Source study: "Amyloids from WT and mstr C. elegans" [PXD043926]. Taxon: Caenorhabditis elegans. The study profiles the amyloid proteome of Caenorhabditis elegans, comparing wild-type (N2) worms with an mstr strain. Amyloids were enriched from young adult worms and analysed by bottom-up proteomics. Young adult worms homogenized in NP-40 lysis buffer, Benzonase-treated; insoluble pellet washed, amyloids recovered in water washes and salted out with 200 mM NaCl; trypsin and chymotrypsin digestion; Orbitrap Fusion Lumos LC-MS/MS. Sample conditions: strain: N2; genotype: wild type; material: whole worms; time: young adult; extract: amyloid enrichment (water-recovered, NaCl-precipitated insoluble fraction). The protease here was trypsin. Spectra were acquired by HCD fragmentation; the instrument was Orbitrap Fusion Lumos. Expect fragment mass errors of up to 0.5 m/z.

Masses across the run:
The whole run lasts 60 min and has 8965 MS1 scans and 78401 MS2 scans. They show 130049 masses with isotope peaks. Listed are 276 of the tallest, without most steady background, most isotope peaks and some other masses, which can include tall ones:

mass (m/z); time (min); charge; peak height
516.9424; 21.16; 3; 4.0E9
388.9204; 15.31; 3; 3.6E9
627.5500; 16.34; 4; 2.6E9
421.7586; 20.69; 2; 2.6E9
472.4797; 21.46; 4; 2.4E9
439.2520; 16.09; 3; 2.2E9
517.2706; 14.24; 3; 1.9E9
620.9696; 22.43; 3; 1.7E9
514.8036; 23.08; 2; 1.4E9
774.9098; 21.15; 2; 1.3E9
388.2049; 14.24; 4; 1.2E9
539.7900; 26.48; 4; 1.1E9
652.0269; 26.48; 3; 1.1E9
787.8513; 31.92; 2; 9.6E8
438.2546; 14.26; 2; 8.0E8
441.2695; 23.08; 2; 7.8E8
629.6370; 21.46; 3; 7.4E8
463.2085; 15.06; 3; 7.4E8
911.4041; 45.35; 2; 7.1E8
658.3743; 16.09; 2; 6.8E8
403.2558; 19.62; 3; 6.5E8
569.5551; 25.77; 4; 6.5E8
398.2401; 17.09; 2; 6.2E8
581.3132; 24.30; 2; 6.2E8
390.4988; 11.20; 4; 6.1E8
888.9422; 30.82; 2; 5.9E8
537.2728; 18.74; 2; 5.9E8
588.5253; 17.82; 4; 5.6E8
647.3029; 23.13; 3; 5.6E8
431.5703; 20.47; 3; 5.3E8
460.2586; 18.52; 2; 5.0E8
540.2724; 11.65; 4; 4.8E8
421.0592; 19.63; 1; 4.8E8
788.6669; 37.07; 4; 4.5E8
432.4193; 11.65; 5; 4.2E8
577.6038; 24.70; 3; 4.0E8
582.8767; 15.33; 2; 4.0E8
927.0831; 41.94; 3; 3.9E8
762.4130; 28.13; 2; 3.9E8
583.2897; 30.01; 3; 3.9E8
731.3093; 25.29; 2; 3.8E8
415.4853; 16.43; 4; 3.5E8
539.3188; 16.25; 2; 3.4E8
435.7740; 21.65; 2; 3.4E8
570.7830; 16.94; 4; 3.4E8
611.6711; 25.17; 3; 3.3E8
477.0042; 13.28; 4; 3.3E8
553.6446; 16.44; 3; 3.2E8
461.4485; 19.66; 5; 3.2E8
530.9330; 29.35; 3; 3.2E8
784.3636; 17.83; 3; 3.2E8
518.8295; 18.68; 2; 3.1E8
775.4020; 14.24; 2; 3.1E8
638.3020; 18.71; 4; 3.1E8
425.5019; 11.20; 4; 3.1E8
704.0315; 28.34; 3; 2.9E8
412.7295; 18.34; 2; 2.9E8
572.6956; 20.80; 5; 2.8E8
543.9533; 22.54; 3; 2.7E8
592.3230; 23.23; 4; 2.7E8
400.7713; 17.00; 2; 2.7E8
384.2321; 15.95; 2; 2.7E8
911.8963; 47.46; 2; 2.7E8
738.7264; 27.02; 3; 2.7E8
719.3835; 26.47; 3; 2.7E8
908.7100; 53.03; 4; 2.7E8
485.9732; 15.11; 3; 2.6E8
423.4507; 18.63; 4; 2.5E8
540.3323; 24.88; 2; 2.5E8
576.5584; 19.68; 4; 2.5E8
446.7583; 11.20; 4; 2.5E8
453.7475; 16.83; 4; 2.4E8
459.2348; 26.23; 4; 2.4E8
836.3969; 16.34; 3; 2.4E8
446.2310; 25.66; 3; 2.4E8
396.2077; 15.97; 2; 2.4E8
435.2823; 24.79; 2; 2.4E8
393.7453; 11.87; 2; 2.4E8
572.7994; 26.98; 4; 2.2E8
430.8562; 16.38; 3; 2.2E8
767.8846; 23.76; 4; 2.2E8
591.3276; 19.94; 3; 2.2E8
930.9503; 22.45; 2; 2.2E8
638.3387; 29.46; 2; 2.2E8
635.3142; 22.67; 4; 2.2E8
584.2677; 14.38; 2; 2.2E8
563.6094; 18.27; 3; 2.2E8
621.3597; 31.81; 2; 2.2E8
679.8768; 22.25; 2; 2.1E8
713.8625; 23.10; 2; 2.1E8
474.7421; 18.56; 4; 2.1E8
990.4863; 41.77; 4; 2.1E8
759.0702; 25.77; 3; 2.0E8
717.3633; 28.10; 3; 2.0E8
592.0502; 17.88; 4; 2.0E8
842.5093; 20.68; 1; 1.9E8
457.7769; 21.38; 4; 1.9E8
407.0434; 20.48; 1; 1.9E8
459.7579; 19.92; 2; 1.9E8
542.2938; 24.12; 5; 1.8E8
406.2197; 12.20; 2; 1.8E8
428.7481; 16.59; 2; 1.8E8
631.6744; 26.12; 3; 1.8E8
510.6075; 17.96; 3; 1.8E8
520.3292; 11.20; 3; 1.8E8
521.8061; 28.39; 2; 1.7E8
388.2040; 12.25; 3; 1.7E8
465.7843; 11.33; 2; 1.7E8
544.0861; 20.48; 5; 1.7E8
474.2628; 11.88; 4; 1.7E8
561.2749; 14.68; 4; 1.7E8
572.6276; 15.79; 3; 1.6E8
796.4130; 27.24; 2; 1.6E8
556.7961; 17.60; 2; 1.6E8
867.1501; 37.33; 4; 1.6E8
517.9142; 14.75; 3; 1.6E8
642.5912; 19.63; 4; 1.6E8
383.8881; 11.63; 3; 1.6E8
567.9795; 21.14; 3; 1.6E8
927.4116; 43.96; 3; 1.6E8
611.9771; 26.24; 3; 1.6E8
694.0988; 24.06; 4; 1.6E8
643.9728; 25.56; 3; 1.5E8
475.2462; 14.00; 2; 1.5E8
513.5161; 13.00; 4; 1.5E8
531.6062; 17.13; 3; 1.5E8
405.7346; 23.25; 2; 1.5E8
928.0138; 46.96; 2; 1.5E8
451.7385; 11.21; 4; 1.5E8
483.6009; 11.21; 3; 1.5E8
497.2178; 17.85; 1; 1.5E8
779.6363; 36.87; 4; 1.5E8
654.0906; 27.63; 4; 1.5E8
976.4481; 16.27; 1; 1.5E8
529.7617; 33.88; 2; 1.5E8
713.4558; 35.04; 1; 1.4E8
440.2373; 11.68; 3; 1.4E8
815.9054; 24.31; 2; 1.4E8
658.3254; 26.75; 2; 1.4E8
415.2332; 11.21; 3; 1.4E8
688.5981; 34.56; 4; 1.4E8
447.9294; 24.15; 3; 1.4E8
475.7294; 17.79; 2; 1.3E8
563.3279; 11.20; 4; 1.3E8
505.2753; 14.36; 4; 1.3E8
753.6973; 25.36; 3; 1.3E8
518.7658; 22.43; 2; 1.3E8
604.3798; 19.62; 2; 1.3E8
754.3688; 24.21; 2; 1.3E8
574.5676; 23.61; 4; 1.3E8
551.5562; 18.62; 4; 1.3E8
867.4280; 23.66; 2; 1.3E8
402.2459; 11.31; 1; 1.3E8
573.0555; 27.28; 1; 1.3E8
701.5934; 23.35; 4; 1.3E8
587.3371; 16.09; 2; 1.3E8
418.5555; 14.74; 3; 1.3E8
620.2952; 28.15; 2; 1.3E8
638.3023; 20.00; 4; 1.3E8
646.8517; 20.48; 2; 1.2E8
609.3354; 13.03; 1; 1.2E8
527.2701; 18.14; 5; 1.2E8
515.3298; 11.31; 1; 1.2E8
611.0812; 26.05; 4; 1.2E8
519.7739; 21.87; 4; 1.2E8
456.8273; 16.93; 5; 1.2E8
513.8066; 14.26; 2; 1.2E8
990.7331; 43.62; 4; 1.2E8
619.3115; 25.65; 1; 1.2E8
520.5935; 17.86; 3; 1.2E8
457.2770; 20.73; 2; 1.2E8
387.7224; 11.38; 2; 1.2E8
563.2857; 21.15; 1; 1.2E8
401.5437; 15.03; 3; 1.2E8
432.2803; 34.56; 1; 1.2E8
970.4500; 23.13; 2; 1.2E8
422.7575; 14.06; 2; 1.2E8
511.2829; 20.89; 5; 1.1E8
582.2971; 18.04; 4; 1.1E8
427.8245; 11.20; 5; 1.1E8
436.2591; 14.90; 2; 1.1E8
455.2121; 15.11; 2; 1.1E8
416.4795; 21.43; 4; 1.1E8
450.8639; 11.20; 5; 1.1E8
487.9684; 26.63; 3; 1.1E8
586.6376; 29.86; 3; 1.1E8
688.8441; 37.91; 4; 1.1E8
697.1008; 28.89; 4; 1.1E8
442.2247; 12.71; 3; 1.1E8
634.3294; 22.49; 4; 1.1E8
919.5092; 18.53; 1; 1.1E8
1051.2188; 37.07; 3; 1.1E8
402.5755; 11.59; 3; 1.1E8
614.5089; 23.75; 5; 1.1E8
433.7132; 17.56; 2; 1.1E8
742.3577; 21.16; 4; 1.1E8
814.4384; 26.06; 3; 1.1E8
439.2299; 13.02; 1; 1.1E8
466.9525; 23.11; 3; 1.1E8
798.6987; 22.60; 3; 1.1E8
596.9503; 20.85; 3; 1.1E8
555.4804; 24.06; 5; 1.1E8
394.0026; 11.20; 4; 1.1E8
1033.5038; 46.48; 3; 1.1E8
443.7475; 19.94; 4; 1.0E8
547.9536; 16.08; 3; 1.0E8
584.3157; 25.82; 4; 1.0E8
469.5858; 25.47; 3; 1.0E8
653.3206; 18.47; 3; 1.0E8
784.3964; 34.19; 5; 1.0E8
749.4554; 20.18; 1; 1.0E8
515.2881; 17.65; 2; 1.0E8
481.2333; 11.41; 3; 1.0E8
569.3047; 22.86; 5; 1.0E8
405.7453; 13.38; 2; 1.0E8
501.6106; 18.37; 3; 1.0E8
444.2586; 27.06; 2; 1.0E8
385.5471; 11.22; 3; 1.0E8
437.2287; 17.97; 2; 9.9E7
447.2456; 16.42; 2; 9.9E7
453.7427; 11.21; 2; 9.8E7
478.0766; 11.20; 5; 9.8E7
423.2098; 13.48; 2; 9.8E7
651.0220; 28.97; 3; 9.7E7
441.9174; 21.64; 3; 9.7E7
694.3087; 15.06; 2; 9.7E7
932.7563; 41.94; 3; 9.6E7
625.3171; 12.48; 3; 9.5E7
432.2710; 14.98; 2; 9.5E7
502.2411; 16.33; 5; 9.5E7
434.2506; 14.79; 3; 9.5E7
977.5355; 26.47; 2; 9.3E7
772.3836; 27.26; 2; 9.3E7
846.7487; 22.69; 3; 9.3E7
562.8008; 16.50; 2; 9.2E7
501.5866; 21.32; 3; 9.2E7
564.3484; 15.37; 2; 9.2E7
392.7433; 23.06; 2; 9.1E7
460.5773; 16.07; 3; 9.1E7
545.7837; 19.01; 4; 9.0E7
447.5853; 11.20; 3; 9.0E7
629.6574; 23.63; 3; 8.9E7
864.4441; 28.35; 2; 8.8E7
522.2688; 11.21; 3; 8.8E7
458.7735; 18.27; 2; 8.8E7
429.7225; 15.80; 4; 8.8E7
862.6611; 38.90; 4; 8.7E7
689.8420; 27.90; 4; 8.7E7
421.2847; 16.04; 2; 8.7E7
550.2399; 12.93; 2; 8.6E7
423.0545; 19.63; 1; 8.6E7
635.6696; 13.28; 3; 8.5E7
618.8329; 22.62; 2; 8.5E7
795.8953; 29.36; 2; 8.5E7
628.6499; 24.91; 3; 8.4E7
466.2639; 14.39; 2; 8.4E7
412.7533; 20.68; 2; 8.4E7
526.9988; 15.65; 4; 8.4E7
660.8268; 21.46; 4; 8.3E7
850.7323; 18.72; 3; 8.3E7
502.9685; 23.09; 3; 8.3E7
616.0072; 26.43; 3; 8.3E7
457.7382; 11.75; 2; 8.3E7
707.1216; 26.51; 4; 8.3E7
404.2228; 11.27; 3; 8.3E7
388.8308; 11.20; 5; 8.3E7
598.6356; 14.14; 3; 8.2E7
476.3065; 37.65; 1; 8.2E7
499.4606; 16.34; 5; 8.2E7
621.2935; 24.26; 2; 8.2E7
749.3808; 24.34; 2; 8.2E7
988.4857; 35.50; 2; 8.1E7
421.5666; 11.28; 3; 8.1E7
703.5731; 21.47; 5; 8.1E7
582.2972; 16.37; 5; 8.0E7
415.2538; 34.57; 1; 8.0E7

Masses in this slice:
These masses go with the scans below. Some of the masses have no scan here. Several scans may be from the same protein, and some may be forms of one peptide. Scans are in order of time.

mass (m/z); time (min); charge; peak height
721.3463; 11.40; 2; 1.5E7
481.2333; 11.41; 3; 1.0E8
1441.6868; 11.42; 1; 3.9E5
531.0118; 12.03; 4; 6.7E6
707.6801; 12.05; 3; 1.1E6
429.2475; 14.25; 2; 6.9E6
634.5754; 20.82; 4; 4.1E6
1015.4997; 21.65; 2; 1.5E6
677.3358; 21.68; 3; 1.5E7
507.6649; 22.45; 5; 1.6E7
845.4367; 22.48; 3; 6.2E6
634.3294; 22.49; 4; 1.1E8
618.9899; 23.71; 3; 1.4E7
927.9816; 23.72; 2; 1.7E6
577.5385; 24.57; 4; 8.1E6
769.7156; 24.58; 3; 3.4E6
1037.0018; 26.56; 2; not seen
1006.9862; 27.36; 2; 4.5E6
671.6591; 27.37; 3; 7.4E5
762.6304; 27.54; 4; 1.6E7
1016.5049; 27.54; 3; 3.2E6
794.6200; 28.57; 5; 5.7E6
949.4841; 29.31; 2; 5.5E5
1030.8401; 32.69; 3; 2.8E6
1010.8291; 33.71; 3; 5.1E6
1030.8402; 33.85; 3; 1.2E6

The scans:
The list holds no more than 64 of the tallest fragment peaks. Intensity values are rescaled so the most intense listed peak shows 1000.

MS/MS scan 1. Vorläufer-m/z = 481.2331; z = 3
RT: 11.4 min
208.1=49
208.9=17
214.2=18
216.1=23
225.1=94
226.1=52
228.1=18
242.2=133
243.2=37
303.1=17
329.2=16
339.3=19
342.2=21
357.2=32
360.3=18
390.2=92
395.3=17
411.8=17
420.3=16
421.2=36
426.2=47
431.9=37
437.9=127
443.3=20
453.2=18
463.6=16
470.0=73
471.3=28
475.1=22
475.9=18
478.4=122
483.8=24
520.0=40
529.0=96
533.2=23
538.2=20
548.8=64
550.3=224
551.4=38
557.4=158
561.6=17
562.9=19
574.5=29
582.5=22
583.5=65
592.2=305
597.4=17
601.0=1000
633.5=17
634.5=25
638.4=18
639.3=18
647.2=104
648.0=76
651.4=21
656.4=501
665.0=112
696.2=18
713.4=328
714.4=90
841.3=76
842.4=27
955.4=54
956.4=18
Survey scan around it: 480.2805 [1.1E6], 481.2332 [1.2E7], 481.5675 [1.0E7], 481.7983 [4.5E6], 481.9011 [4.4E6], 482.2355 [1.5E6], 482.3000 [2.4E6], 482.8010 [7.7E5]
Fragment matches: 225.1 b_2-NH3 | 242.2 b_2 | 390.2 y_3 | 421.2 y_6^2+ | 437.9 b_8-H2O^2+ or y_11-H2O^3+ | 478.4 y_7^2+ | 529.0 y_8^2+ | 533.2 y_4-NH3 | 550.3 y_4 | 551.4 y_4 isotope | 557.4 y_9^2+ | 601.0 y_10^2+ | 634.5 b_11^2+ | 665.0 y_11^2+ | 713.4 y_5 | 714.4 y_5 isotope | 841.3 y_6 | 842.4 y_6 isotope | 955.4 y_7 | 956.4 y_7 isotope
Putative peptide: LQSGTNKYC(cam)SQR
Certainty: firm
Source protein: Protein unc-87 (unc-87, P37806)

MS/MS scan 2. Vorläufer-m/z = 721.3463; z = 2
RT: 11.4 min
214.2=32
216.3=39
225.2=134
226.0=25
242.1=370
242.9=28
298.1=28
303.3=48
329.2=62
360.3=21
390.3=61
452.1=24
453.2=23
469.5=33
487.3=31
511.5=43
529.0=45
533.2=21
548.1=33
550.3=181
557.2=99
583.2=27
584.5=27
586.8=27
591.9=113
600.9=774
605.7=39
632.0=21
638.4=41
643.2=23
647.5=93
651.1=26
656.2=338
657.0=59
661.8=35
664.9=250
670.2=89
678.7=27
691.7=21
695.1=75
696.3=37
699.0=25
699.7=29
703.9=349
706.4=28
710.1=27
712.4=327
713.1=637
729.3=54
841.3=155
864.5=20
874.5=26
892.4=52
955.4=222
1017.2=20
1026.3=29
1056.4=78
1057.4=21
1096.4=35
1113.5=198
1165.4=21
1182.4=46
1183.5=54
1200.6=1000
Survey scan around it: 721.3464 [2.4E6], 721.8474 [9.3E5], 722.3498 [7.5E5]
The same neutral mass as scan 1, at another charge and at about the same time. Recurring here: that scan's y_3, y_4, y_5, y_6, y_7, y_9^2+, y_10^2+ and y_11^2+.
Fragment matches: 214.2 a_2 | 225.2 b_2-NH3 | 242.1 b_2 | 303.3 y_2 | 329.2 b_3 | 390.3 y_3 | 487.3 b_5 | 533.2 y_4-NH3 | 550.3 y_4 | 557.2 y_9^2+ | 583.2 b_6-H2O | 591.9 y_10-H2O^2+ | 600.9 y_10^2+ | 664.9 y_11^2+ | 696.3 y_5-NH3 | 712.4 precursor-H2O^2+ | 713.1 y_5 | 729.3 b_7 | 841.3 y_6 | 864.5 a_8 | 874.5 b_8-H2O | 892.4 b_8 | 955.4 y_7 | 1056.4 y_8 | 1057.4 y_8 isotope | 1096.4 y_9-NH3 | 1113.5 y_9 | 1182.4 y_10-H2O | 1183.5 y_10-NH3 | 1200.6 y_10
Putative peptide: LQSGTNKYC(cam)SQR
Certainty: firm
Source protein: Protein unc-87 (unc-87, P37806)

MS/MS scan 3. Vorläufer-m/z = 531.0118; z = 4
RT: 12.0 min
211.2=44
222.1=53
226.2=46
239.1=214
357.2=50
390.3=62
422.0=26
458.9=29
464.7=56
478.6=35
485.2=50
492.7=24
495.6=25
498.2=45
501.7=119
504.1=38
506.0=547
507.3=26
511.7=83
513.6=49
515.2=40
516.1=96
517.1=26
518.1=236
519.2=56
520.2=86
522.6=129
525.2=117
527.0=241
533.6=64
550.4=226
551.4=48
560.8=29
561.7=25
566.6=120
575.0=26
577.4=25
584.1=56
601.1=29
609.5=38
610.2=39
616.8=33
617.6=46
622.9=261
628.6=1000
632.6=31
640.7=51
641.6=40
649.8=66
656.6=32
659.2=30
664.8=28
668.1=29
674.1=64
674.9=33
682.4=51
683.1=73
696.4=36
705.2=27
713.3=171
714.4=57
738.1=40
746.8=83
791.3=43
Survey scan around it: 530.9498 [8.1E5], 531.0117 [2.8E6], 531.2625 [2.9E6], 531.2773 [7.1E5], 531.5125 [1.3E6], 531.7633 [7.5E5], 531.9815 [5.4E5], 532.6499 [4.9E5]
Relative to scan 2, the neutral mass is about 679.34 Da heavier. The peaks in common include that scan's y_3, y_4 and y_5.
Fragment matches: 211.2 a_2 | 239.1 b_2 | 390.3 y_3 | 550.4 y_4 | 551.4 y_4 isotope | 566.6 y_14^3+ | 628.6 y_16^3+ | 713.3 y_5 | 714.4 y_5 isotope
Putative peptide: THGEVRLQSGTNKYC(cam)SQR
Certainty: firm
Source protein: Protein unc-87 (unc-87, P37806)

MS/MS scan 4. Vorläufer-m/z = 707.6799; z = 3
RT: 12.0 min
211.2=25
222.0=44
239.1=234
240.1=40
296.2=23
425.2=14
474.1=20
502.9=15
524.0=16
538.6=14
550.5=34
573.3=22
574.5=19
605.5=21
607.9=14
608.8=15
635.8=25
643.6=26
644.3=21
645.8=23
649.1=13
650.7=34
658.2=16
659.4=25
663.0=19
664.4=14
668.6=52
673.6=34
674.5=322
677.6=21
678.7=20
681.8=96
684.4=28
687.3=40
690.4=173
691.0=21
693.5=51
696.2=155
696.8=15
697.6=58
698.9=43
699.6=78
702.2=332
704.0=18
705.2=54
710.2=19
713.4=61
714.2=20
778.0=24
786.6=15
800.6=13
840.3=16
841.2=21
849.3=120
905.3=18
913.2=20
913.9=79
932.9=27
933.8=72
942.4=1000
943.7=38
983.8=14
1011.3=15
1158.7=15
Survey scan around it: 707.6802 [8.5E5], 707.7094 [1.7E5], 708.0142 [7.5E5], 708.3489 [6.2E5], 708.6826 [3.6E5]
Same neutral mass as scan 3, in a different charge state and at about the same time. The peaks in common include scan 3's b_2, y_4 and y_5.
Fragment matches: 211.2 a_2 | 239.1 b_2 | 296.2 b_3 | 550.5 y_4 | 705.2 b_13^2+ | 713.4 y_5 | 849.3 y_14^2+ | 942.4 y_16^2+
Putative peptide: THGEVRLQSGTNKYC(cam)SQR
Certainty: good
Source protein: Protein unc-87 (unc-87, P37806)

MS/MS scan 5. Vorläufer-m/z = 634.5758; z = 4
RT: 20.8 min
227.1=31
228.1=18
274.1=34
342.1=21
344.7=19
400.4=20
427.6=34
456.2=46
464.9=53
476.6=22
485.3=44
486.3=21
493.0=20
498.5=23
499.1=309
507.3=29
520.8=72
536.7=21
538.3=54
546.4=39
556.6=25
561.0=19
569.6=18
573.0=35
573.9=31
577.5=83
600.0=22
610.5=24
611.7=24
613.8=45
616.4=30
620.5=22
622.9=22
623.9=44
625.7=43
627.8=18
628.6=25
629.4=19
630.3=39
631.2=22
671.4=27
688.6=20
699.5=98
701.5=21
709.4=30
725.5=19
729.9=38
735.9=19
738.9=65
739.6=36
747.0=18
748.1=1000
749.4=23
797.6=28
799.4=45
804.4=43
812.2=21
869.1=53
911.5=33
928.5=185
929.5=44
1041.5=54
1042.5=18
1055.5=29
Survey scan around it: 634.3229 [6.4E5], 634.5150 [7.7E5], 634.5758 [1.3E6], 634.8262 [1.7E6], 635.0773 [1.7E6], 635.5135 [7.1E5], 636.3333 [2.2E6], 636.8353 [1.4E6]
Fragment matches: 274.1 y_2 | 499.1 y_13^3+ | 577.5 y_10^2+ | 671.4 b_6 | 699.5 y_12^2+ | 748.1 y_13^2+ | 799.4 b_7 | 804.4 y_14^2+ | 869.1 y_15^2+ | 928.5 b_8 | 929.5 b_8 isotope | 1041.5 b_9 | 1042.5 b_9 isotope
Putative peptide: VKSENLQEIPEDIAN(deam)RTHGEVR
Certainty: good
Source protein: Protein unc-87 (unc-87, P37806)

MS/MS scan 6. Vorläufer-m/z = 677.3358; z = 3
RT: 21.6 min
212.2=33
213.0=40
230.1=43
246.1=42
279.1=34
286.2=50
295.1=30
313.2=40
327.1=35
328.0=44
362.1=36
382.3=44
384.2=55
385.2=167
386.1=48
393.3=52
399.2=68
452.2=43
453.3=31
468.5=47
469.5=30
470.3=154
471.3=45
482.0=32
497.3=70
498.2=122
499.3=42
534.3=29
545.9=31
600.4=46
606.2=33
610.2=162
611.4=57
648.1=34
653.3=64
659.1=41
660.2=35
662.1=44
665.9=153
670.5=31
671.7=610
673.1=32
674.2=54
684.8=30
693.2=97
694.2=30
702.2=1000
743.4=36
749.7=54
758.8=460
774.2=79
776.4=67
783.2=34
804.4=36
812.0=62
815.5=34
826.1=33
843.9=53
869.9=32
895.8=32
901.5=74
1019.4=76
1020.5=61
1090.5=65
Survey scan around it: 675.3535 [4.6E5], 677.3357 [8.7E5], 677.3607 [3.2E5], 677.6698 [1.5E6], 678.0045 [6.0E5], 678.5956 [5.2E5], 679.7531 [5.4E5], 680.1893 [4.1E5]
Fragment matches: 230.1 b_2 | 362.1 y_3 | 385.2 b_4-NH3 | 386.1 b_4-NH3 isotope | 498.2 b_5-NH3 | 499.3 b_5-NH3 isotope | 534.3 y_5 | 545.9 y_10^2+ | 610.2 b_6-H2O or y_11^2+ | 653.3 y_12^2+ | 693.2 y_13-H2O^2+ or y_13-NH3^2+ | 702.2 y_13^2+ | 758.8 y_14^2+ | 776.4 y_7 | 1019.4 y_9 | 1020.5 y_9 isotope | 1090.5 y_10
Putative peptide: QTDGIIPSQAGWNKGDSQK
Certainty: firm
Source protein: Protein unc-87 (unc-87, P37806)

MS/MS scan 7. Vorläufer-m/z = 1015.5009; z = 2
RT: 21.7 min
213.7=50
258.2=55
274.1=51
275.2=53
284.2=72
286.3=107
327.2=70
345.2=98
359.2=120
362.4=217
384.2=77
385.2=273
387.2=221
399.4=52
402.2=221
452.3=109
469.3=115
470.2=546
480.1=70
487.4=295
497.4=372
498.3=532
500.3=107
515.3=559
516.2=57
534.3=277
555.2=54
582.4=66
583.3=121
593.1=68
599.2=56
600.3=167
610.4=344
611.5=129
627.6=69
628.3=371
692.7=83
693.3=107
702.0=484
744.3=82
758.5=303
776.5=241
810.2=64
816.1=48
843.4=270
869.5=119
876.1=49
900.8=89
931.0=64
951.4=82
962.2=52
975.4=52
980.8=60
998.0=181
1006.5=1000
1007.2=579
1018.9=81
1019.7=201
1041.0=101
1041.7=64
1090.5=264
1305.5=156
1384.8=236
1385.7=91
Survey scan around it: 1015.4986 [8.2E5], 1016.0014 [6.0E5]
Same neutral mass as scan 6, at another charge and at about the same time. Recurring here: scan 6's y_3, y_5, y_7, y_9, y_10, y_13^2+ and y_14^2+.
Fragment matches: 258.2 y_2-NH3 | 275.2 y_2 | 327.2 b_3-H2O | 345.2 b_3 | 362.4 y_3 | 384.2 b_4-H2O | 385.2 b_4-NH3 | 402.2 b_4 | 487.4 a_5 | 497.4 b_5-H2O | 498.3 b_5-NH3 | 515.3 b_5 | 534.3 y_5 | 600.3 a_6 | 628.3 b_6 | 702.0 y_13^2+ | 758.5 y_14^2+ | 776.5 y_7 | 843.4 y_16^2+ | 951.4 y_18^2+ | 1006.5 precursor-H2O^2+ | 1019.7 y_9 | 1090.5 y_10 | 1305.5 y_12 | 1384.8 y_13-H2O | 1385.7 y_13-H2O isotope
Putative peptide: QTDGIIPSQAGWNKGDSQK
Certainty: firm
Source protein: Protein unc-87 (unc-87, P37806)

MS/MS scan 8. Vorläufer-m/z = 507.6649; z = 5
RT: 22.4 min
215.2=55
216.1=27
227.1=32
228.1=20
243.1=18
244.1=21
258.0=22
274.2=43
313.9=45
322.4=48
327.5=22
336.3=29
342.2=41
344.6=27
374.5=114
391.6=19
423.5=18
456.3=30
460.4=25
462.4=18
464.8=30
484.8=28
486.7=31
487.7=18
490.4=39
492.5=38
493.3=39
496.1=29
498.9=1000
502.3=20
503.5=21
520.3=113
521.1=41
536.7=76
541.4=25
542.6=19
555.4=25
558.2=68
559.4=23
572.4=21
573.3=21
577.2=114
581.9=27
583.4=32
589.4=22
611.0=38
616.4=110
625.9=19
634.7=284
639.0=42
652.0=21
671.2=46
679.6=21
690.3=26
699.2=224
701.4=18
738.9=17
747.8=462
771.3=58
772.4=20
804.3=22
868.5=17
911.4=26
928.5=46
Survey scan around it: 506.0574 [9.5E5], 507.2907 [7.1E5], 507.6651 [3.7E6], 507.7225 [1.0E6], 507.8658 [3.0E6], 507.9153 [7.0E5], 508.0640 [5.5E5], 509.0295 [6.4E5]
Against scan 5, the neutral mass is about 0.99 Da lighter. The peaks in common include scan 5's b_8, y_2, y_10^2+, y_12^2+, y_13^2+ and y_13^3+.
Fragment matches: 274.2 y_2 | 498.9 y_13^3+ | 520.3 y_9^2+ | 558.2 b_5 | 559.4 b_5 isotope | 577.2 y_10^2+ | 616.4 y_16-H2O^3+ or y_16-NH3^3+ | 634.7 y_11^2+ or b_11^2+ | 699.2 y_12^2+ | 747.8 y_13^2+ | 928.5 b_8
Putative peptide: VKSENLQEIPEDIANRTHGEVR
Certainty: firm
Source protein: Protein unc-87 (unc-87, P37806)

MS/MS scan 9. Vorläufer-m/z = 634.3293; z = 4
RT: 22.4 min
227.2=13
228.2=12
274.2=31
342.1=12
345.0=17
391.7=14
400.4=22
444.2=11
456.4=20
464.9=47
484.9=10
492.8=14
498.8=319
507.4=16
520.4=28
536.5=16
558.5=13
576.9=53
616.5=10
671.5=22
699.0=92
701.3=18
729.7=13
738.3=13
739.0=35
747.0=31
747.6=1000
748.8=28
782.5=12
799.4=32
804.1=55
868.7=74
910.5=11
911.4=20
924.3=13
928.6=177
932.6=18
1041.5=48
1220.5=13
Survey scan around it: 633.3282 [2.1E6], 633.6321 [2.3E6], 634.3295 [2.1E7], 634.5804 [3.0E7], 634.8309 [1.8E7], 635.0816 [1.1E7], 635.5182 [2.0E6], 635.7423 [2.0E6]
The same neutral mass as scan 8, at another charge and at about the same time. Shared peaks include scan 8's b_8, y_2, y_9^2+, y_10^2+, y_12^2+, y_13^2+ and y_13^3+.
Fragment matches: 274.2 y_2 | 400.4 b_7^2+ | 464.9 b_8^2+ | 498.8 y_13^3+ | 520.4 y_9^2+ | 576.9 y_10^2+ | 671.5 b_6 | 699.0 y_12^2+ | 747.6 y_13^2+ | 799.4 b_7 | 804.1 y_14^2+ | 868.7 y_15^2+ | 911.4 b_8-NH3 | 928.6 b_8 | 1041.5 b_9
Putative peptide: VKSENLQEIPEDIANRTHGEVR
Certainty: firm
Source protein: Protein unc-87 (unc-87, P37806)

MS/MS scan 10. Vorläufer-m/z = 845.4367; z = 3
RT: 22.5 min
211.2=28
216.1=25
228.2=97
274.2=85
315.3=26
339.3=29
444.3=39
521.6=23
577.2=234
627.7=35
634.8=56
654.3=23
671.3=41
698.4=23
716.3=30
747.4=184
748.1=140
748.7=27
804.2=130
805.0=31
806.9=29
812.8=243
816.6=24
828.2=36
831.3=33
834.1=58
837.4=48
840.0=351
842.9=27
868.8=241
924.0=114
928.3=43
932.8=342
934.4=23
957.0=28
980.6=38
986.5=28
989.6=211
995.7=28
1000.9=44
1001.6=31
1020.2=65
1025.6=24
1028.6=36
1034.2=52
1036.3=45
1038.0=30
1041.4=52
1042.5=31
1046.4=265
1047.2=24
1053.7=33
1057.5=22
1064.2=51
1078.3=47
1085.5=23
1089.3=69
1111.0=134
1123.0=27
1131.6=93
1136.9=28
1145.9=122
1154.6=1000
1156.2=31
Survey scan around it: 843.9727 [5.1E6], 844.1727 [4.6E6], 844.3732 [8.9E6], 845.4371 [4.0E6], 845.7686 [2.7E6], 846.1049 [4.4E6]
The same neutral mass as scan 8, at another charge and at about the same time. The peaks in common include scan 8's y_2, y_10^2+ and y_13^2+.
Fragment matches: 211.2 b_2-NH3 | 228.2 b_2 | 274.2 y_2 | 315.3 b_3 | 444.3 b_4 | 577.2 y_10^2+ | 671.3 b_6 | 698.4 y_6 | 747.4 y_13^2+ | 804.2 y_14^2+ | 812.8 y_21^3+ | 837.4 y_7-NH3 | 868.8 y_15^2+ | 932.8 y_16^2+ | 1041.4 b_9 | 1042.5 b_9 isotope | 1046.4 y_18^2+ | 1111.0 y_19^2+ | 1154.6 y_20^2+
Putative peptide: VKSENLQEIPEDIANRTHGEVR
Certainty: firm
Source protein: Protein unc-87 (unc-87, P37806)

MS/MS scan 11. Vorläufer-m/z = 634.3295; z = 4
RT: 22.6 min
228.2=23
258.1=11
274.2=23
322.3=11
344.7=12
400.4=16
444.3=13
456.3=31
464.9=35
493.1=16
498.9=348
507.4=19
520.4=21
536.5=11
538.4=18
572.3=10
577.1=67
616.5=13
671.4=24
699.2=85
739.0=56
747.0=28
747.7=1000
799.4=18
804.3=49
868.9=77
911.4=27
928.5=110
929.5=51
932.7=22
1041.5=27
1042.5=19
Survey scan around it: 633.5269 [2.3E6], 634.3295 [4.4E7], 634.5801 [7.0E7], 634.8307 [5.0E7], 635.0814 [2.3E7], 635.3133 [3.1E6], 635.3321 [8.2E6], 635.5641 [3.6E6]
The same neutral mass as scan 10, in a different charge state and at about the same time. Shared peaks include that scan's b_2, b_6, b_9, y_2, y_10^2+, y_13^2+ and y_16^2+.
Fragment matches: 228.2 b_2 | 274.2 y_2 | 464.9 b_8^2+ | 498.9 y_13^3+ | 520.4 y_9^2+ | 577.1 y_10^2+ | 671.4 b_6 | 699.2 y_12^2+ | 747.7 y_13^2+ | 799.4 b_7 | 911.4 b_8-NH3 | 928.5 b_8 | 929.5 b_8 isotope | 932.7 y_16^2+ | 1041.5 b_9 | 1042.5 b_9 isotope
Putative peptide: VKSENLQEIPEDIANRTHGEVR
Certainty: good
Source protein: Protein unc-87 (unc-87, P37806)

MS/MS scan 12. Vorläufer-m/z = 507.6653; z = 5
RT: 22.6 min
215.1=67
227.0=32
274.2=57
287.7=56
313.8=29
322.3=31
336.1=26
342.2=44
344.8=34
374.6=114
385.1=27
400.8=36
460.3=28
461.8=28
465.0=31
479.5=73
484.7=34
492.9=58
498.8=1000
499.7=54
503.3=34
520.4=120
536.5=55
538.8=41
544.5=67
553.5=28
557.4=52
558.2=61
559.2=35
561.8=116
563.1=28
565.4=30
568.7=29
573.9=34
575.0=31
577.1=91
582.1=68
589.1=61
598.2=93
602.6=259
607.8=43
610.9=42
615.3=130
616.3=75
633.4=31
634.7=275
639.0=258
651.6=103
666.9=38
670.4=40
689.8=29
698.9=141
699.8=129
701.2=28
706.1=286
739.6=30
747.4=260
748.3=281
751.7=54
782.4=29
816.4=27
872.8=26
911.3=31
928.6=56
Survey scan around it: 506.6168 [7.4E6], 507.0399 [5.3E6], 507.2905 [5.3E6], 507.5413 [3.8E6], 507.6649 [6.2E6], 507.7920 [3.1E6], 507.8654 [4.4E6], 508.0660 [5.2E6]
The same neutral mass as scan 11, at another charge and at about the same time. Recurring here: that scan's b_8, y_2, y_9^2+, y_10^2+, y_12^2+, y_13^2+ and y_13^3+.
Fragment matches: 274.2 y_2 | 460.3 y_4 | 498.8 y_13^3+ | 520.4 y_9^2+ | 558.2 b_5 | 577.1 y_10^2+ | 634.7 y_11^2+ or b_11^2+ | 698.9 y_12^2+ | 747.4 y_13^2+ | 748.3 b_13^2+ | 928.6 b_8
Putative peptide: VKSENLQEIPEDIANRTHGEVR
Certainty: firm
Source protein: Protein unc-87 (unc-87, P37806)

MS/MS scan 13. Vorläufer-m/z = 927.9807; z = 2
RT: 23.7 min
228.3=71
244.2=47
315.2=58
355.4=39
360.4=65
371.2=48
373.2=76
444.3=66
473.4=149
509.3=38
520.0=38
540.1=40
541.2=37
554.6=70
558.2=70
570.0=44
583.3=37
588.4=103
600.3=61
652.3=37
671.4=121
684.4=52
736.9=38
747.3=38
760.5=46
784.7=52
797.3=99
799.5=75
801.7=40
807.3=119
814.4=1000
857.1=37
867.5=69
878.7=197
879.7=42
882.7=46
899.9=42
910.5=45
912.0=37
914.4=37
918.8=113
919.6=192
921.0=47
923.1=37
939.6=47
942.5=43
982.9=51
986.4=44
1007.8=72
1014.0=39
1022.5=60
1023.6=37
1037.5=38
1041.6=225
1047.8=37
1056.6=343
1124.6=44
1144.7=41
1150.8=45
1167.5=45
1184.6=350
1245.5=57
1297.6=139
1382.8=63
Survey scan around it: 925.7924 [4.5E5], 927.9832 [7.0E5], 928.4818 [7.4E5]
Compared with scan 9, the neutral mass is about 679.34 Da lighter. Recurring here: scan 9's b_6, b_7 and b_9.
Fragment matches: 228.3 b_2 | 315.2 b_3 | 360.4 y_3 | 444.3 b_4 | 473.4 y_4 | 558.2 b_5 | 588.4 y_5 | 671.4 b_6 | 797.3 y_7-NH3 | 799.5 b_7 | 814.4 y_7 | 878.7 y_15^2+ | 918.8 precursor-H2O^2+ | 1041.6 b_9 | 1056.6 y_9 | 1184.6 y_10 | 1297.6 y_11 | 1382.8 b_12
Putative peptide: VKSENLQEIPEDIANR
Certainty: firm
Source protein: Protein unc-87 (unc-87, P37806)

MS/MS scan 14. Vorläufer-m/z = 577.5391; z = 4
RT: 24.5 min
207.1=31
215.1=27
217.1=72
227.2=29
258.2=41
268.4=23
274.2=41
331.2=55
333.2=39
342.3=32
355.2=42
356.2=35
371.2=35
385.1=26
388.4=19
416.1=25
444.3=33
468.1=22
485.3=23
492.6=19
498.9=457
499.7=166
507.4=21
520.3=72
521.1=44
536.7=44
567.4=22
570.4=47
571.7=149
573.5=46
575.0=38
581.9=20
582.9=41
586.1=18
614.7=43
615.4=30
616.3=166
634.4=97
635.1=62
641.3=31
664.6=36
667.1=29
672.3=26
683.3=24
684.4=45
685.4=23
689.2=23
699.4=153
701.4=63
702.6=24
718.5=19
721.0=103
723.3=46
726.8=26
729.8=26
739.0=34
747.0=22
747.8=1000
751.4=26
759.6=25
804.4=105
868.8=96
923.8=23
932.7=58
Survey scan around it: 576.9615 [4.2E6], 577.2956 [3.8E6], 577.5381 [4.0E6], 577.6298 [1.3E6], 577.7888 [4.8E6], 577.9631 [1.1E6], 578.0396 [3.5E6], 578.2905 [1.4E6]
Relative to scan 9, the neutral mass is about 227.16 Da lighter. Recurring here: that scan's y_2, y_13^2+, y_13^3+, y_14^2+ and y_15^2+. Moved by the same mass: scan 9's b_6 to 444.3 (b_4 here), b_8 to 701.4 (b_6 here).
Fragment matches: 217.1 b_2 | 274.2 y_2 | 331.2 b_3 | 444.3 b_4 | 498.9 y_13^3+ | 634.4 y_11^2+ | 701.4 b_6 | 747.8 y_13^2+ | 804.4 y_14^2+ | 868.8 y_15^2+
Putative peptide: SENLQEIPEDIANRTHGEVR
Certainty: firm
Source protein: Protein unc-87 (unc-87, P37806)

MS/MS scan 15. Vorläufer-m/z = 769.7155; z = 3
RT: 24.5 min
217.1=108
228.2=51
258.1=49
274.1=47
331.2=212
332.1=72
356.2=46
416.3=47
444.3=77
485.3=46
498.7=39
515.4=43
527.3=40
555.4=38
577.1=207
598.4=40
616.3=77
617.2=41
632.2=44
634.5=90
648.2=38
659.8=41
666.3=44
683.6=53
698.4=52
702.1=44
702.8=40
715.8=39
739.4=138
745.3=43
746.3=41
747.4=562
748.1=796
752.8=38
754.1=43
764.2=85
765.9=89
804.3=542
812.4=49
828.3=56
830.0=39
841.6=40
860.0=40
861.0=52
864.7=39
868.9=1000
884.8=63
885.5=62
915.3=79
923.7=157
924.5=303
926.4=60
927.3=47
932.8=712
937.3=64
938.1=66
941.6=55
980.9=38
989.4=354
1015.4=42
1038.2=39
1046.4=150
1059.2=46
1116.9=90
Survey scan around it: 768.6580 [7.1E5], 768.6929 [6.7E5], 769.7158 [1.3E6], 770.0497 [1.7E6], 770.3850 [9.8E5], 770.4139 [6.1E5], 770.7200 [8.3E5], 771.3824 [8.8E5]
Same neutral mass as scan 14, at another charge and at about the same time. Recurring here: that scan's b_2, b_3, b_4, y_2, y_11^2+, y_13^2+, y_14^2+ and y_15^2+.
Fragment matches: 217.1 b_2 | 274.1 y_2 | 331.2 b_3 | 444.3 b_4 | 577.1 y_10^2+ | 634.5 y_11^2+ | 698.4 y_6 | 747.4 y_13^2+ | 764.2 precursor-H2O^3+ | 804.3 y_14^2+ | 868.9 y_15^2+ | 923.7 y_16-H2O^2+ | 924.5 b_16^2+ | 932.8 y_16^2+ | 989.4 y_17^2+ | 1046.4 y_18^2+
Putative peptide: SENLQEIPEDIANRTHGEVR
Certainty: firm
Source protein: Protein unc-87 (unc-87, P37806)

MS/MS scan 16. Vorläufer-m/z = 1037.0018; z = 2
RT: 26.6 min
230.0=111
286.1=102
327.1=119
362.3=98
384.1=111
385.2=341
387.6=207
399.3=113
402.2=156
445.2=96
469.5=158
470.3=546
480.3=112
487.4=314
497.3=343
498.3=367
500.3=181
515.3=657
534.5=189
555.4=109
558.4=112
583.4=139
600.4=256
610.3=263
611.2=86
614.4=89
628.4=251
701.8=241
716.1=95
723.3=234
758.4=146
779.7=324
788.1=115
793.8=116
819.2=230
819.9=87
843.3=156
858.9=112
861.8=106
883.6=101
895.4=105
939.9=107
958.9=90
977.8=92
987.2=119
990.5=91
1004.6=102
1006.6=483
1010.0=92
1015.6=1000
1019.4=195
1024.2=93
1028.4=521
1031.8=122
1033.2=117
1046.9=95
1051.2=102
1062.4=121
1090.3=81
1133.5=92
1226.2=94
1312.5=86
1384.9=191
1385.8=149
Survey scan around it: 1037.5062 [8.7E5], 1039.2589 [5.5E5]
Against scan 7, this peptide measures about 43.00 Da heavier. Recurring here: scan 7's b_4, b_5, b_6, y_3 and y_5. Moved by the same mass, divided by the ion's charge: that scan's y_7 to 819.2, y_9 to 1062.4, y_10 to 1133.5, y_14^2+ to 779.7.
Fragment matches: 230.0 b_2 | 327.1 b_3-H2O | 362.3 y_3 | 384.1 b_4-H2O | 385.2 b_4-NH3 | 402.2 b_4 | 487.4 a_5 | 497.3 b_5-H2O | 498.3 b_5-NH3 | 515.3 b_5 | 534.5 y_5 | 600.4 a_6 | 610.3 b_6-H2O | 628.4 b_6 | 779.7 y_14^2+ | 819.2 y_7 | 1028.4 precursor-H2O^2+ | 1062.4 y_9 | 1133.5 y_10
Putative peptide: QTDGIIPSQAGWNK(carb)GDSQK
Certainty: fair
Close rivals: QTDGIIPSQAGWNKGDSQK(carb), speculative
Too few site-determining ions to place the modification firmly.
Source protein: Protein unc-87 (unc-87, P37806)

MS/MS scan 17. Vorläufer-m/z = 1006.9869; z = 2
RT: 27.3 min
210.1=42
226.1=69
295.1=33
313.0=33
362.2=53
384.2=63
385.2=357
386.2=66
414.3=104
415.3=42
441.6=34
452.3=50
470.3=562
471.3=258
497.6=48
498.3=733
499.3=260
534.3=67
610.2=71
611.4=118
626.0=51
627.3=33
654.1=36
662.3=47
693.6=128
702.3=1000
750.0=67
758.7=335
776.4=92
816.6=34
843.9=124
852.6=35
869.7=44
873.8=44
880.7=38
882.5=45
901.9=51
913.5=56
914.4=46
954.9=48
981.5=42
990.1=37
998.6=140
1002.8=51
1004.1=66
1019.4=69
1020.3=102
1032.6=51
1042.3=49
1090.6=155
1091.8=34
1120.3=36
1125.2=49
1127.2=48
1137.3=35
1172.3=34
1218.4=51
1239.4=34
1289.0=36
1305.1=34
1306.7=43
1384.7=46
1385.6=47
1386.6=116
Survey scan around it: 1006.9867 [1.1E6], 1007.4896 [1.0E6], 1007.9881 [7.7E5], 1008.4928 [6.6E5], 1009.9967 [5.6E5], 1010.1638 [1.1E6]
Against scan 6, the neutral mass is about 17.03 Da lighter. Recurring here: that scan's y_3, y_5, y_7, y_10, y_13^2+ and y_14^2+.
Fragment matches: 362.2 y_3 | 385.2 b_4 | 386.2 b_4 isotope | 470.3 a_5 | 498.3 b_5 | 499.3 b_5 isotope | 534.3 y_5 | 611.4 b_6 | 662.3 y_6 | 702.3 y_13^2+ | 758.7 y_14^2+ | 776.4 y_7 | 843.9 y_16^2+ | 1090.6 y_10 | 1384.7 y_13-H2O | 1385.6 y_13-NH3
Putative peptide: (pyro)-QTDGIIPSQAGWNKGDSQK
Certainty: firm
Source protein: Protein unc-87 (unc-87, P37806)

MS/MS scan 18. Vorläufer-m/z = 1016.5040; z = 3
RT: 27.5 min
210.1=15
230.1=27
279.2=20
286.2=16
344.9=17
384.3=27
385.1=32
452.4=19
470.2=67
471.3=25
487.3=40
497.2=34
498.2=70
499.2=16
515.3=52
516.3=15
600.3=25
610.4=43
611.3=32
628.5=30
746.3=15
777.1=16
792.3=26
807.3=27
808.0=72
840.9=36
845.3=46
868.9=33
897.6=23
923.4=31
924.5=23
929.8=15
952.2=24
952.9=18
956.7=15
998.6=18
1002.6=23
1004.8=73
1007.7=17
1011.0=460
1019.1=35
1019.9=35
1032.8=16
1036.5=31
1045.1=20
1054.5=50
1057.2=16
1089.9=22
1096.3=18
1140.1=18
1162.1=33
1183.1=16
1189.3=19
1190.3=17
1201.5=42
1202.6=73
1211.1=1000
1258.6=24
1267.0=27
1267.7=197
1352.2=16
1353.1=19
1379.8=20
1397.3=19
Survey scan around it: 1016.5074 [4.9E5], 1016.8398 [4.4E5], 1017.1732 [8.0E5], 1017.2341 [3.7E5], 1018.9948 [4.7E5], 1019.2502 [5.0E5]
Compared with scan 7, the neutral mass is about 1017.50 Da heavier. Recurring here: scan 7's b_5 and b_6. Shifted by that mass, divided by the ion's charge: scan 7's y_13^2+ to 1211.1 (y_22^2+ here), y_14^2+ to 1267.0 (y_23^2+ here).
Fragment matches: 230.1 b_2 | 385.1 b_4-NH3 | 497.2 b_5-H2O | 498.2 b_5-NH3 | 499.2 b_5-NH3 isotope | 515.3 b_5 | 516.3 b_5 isotope | 600.3 a_6 | 610.4 b_6-H2O | 628.5 b_6 | 792.3 y_7 | 845.3 y_23^3+ | 897.6 y_16^2+ | 1019.1 y_18^2+ | 1036.5 y_9 | 1162.1 y_21^2+ | 1211.1 y_22^2+ | 1267.0 y_23^2+
Putative peptide: QTDGIIPSQAGWNKGDSQKLMTNFGTPR
Certainty: firm
Source protein: Protein unc-87 (unc-87, P37806)

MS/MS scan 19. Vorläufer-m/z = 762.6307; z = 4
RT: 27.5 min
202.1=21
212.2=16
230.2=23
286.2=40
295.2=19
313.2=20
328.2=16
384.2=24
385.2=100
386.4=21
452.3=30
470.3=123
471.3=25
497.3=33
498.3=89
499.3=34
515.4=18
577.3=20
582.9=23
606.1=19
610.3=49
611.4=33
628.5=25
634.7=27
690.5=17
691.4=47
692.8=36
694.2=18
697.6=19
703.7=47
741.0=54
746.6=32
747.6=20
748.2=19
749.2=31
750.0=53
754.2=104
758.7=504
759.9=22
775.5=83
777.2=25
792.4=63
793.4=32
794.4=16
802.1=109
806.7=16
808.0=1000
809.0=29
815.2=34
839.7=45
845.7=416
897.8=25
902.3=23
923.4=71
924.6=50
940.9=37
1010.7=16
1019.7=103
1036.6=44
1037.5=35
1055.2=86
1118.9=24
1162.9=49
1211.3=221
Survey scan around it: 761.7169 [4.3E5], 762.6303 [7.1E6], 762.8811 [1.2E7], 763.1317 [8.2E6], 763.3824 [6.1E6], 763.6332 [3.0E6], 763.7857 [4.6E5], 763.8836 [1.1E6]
Same neutral mass as scan 18, in a different charge state and at about the same time. The peaks in common include that scan's b_2, b_6, y_7 and y_9.
Fragment matches: 202.1 a_2 | 230.2 b_2 | 384.2 b_4-H2O | 385.2 b_4-NH3 | 386.4 b_4-NH3 isotope | 497.3 b_5-H2O | 498.3 b_5-NH3 | 499.3 b_5-NH3 isotope | 582.9 y_10^2+ | 610.3 b_6-H2O | 628.5 b_6 | 691.4 y_6 | 775.5 y_7-NH3 or y_21^3+ | 792.4 y_7 | 793.4 y_7 isotope | 1036.6 y_9 | 1037.5 y_9 isotope
Putative peptide: QTDGIIPSQAGWNKGDSQKLMTNFGTPR
Certainty: firm
Source protein: Protein unc-87 (unc-87, P37806)

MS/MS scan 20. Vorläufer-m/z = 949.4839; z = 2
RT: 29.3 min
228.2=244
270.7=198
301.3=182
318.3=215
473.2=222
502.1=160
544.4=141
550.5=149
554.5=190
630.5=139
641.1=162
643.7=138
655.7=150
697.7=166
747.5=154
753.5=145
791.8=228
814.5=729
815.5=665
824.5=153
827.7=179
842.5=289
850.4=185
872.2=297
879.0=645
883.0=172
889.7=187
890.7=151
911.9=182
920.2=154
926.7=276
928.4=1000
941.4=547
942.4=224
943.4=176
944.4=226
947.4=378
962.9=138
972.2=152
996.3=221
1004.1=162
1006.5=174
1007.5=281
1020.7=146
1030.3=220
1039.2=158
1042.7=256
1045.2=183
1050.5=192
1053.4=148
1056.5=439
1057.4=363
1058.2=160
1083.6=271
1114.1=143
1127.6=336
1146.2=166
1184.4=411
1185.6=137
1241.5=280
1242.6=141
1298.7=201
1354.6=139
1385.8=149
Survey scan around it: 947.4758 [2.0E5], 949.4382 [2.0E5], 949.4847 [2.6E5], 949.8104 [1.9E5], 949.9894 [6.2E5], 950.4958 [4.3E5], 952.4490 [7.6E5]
Fragment matches: no ion series assigned
Putative peptide: not identified

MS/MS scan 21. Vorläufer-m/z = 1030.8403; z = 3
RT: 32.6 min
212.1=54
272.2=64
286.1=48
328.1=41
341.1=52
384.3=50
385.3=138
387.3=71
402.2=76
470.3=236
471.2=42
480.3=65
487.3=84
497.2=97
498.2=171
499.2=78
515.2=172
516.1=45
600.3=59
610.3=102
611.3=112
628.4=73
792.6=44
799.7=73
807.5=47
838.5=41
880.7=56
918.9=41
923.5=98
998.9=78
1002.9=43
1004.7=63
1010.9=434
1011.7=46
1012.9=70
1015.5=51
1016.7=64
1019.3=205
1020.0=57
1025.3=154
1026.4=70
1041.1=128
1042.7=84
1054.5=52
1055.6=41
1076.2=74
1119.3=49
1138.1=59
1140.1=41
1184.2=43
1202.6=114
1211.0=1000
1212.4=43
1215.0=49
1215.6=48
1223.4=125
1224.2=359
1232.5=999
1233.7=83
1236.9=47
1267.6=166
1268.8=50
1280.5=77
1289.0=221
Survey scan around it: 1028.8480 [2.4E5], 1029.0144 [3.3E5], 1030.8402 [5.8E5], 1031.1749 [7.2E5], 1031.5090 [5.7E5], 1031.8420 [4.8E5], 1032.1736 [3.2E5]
Fragment matches: 212.1 b_2-H2O | 272.2 y_2 | 328.1 b_3-NH3 | 385.3 b_4-NH3 | 402.2 b_4 | 487.3 a_5 | 497.2 b_5-H2O | 498.2 b_5-NH3 | 499.2 b_5-NH3 isotope | 515.2 b_5 | 516.1 b_5 isotope | 610.3 b_6-H2O | 611.3 b_6-NH3 | 628.4 b_6 | 923.5 y_8 | 1140.1 y_20^2+ | 1223.4 y_22-H2O^2+ | 1232.5 y_22^2+ | 1289.0 y_23^2+
Putative peptide: QTDGIIPSQAGWNKGDSQK(carb)LMTNFGTPR
Certainty: speculative
Close rivals: QTDGIIPSQAGWNK(carb)GDSQKLMTNFGTPR, speculative
Too few site-determining ions to place the modification firmly.
Source protein: Protein unc-87 (unc-87, P37806), if the peptide is right

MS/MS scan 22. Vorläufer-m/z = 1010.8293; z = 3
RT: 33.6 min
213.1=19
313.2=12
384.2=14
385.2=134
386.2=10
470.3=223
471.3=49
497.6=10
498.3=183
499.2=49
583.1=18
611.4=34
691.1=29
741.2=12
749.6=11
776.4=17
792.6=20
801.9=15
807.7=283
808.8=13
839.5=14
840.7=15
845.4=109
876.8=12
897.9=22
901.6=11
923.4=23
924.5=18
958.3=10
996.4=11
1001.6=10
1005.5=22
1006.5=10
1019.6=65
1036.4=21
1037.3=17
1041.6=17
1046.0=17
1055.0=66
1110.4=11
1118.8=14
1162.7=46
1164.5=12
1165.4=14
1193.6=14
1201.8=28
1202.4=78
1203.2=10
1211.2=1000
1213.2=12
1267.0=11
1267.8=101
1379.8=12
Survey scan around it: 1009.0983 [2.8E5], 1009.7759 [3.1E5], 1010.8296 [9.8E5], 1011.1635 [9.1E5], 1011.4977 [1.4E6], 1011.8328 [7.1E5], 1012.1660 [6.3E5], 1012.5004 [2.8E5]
Against scan 18, the neutral mass is about 17.02 Da lighter. The peaks in common include that scan's y_9, y_16^2+ and y_23^3+. Moved by the same mass: that scan's b_5 to 498.3, b_6 to 611.4.
Fragment matches: 385.2 b_4 | 386.2 b_4 isotope | 470.3 a_5 | 498.3 b_5 | 499.2 b_5 isotope | 611.4 b_6 | 807.7 y_22^3+ | 845.4 y_23^3+ | 897.9 y_16^2+ | 1036.4 y_9 | 1037.3 y_9 isotope | 1201.8 y_22-H2O^2+
Putative peptide: (pyro)-QTDGIIPSQAGWNKGDSQKLMTNFGTPR
Certainty: firm
Source protein: Protein unc-87 (unc-87, P37806)

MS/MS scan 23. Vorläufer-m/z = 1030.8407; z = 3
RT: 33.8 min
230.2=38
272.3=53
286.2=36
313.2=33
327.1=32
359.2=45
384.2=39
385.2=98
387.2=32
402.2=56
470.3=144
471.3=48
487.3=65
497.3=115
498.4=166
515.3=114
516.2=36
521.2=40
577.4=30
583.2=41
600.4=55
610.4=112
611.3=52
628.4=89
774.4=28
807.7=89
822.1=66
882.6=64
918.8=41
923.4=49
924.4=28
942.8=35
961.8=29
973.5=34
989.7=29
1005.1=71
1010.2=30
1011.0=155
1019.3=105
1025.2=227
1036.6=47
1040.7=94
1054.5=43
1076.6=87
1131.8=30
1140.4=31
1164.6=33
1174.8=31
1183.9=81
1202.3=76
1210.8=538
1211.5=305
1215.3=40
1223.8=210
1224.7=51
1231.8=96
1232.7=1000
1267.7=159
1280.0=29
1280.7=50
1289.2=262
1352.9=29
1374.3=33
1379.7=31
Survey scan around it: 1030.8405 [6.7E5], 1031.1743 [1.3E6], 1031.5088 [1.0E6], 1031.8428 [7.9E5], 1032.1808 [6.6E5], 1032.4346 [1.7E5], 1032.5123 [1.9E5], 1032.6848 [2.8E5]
Relative to scan 19, the neutral mass is about 43.01 Da heavier. Recurring here: scan 19's b_2, b_6 and y_9.
Fragment matches: 230.2 b_2 | 272.3 y_2 | 327.1 b_3-H2O | 384.2 b_4-H2O | 385.2 b_4-NH3 | 402.2 b_4 | 497.3 b_5-H2O | 498.4 b_5-NH3 | 515.3 b_5 | 516.2 b_5 isotope | 577.4 y_5 | 610.4 b_6-H2O | 628.4 b_6 | 774.4 y_7-H2O | 1025.2 precursor-H2O^3+ | 1036.6 y_9 | 1040.7 y_18^2+ | 1164.6 y_10 | 1183.9 y_21^2+ | 1231.8 y_22^2+ | 1379.7 y_12
Putative peptide: QTDGIIPSQAGWNK(carb)GDSQKLMTNFGTPR
Certainty: fair
Source protein: Protein unc-87 (unc-87, P37806), if the peptide is right

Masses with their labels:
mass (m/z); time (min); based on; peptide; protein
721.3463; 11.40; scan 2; LQSGTNKYC(cam)SQR; unc-87
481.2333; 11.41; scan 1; LQSGTNKYC(cam)SQR; unc-87
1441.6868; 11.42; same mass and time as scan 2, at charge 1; LQSGTNKYC(cam)SQR; unc-87
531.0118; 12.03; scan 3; THGEVRLQSGTNKYC(cam)SQR; unc-87
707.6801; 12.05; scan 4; THGEVRLQSGTNKYC(cam)SQR; unc-87
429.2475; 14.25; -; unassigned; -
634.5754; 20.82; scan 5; VKSENLQEIPEDIAN(deam)RTHGEVR; unc-87
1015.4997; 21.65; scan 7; QTDGIIPSQAGWNKGDSQK; unc-87
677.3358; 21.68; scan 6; QTDGIIPSQAGWNKGDSQK; unc-87
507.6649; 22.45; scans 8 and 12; VKSENLQEIPEDIANRTHGEVR; unc-87
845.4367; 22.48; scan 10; VKSENLQEIPEDIANRTHGEVR; unc-87
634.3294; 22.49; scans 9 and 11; VKSENLQEIPEDIANRTHGEVR; unc-87
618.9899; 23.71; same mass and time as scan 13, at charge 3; VKSENLQEIPEDIANR; unc-87
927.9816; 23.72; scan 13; VKSENLQEIPEDIANR; unc-87
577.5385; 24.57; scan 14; SENLQEIPEDIANRTHGEVR; unc-87
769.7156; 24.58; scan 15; SENLQEIPEDIANRTHGEVR; unc-87
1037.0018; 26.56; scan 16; QTDGIIPSQAGWNK(carb)GDSQK (site uncertain); unc-87
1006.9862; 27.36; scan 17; (pyro)-QTDGIIPSQAGWNKGDSQK; unc-87
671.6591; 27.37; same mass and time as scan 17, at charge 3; (pyro)-QTDGIIPSQAGWNKGDSQK; unc-87
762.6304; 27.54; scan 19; QTDGIIPSQAGWNKGDSQKLMTNFGTPR; unc-87
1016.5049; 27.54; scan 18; QTDGIIPSQAGWNKGDSQKLMTNFGTPR; unc-87
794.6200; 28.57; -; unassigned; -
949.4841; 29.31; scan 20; unassigned; -
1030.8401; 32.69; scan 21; QTDGIIPSQAGWNKGDSQK(carb)LMTNFGTPR (only a guess); unc-87, if the peptide is right
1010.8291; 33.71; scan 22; (pyro)-QTDGIIPSQAGWNKGDSQKLMTNFGTPR; unc-87
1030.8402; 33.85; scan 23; QTDGIIPSQAGWNK(carb)GDSQKLMTNFGTPR (uncertain); unc-87, if the peptide is right

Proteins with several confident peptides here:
- Scans 1, 2, 3, 4, 5, 6, 7, 8, 9, 10, 11, 12, 13, 14, 15, 16, 17, 18, 19 and 22: 7 peptides of Protein unc-87 (unc-87, P37806). These scans cover residues 232-259 and 265-298 of its 565 residues. Scans 21 and 23 may belong here too.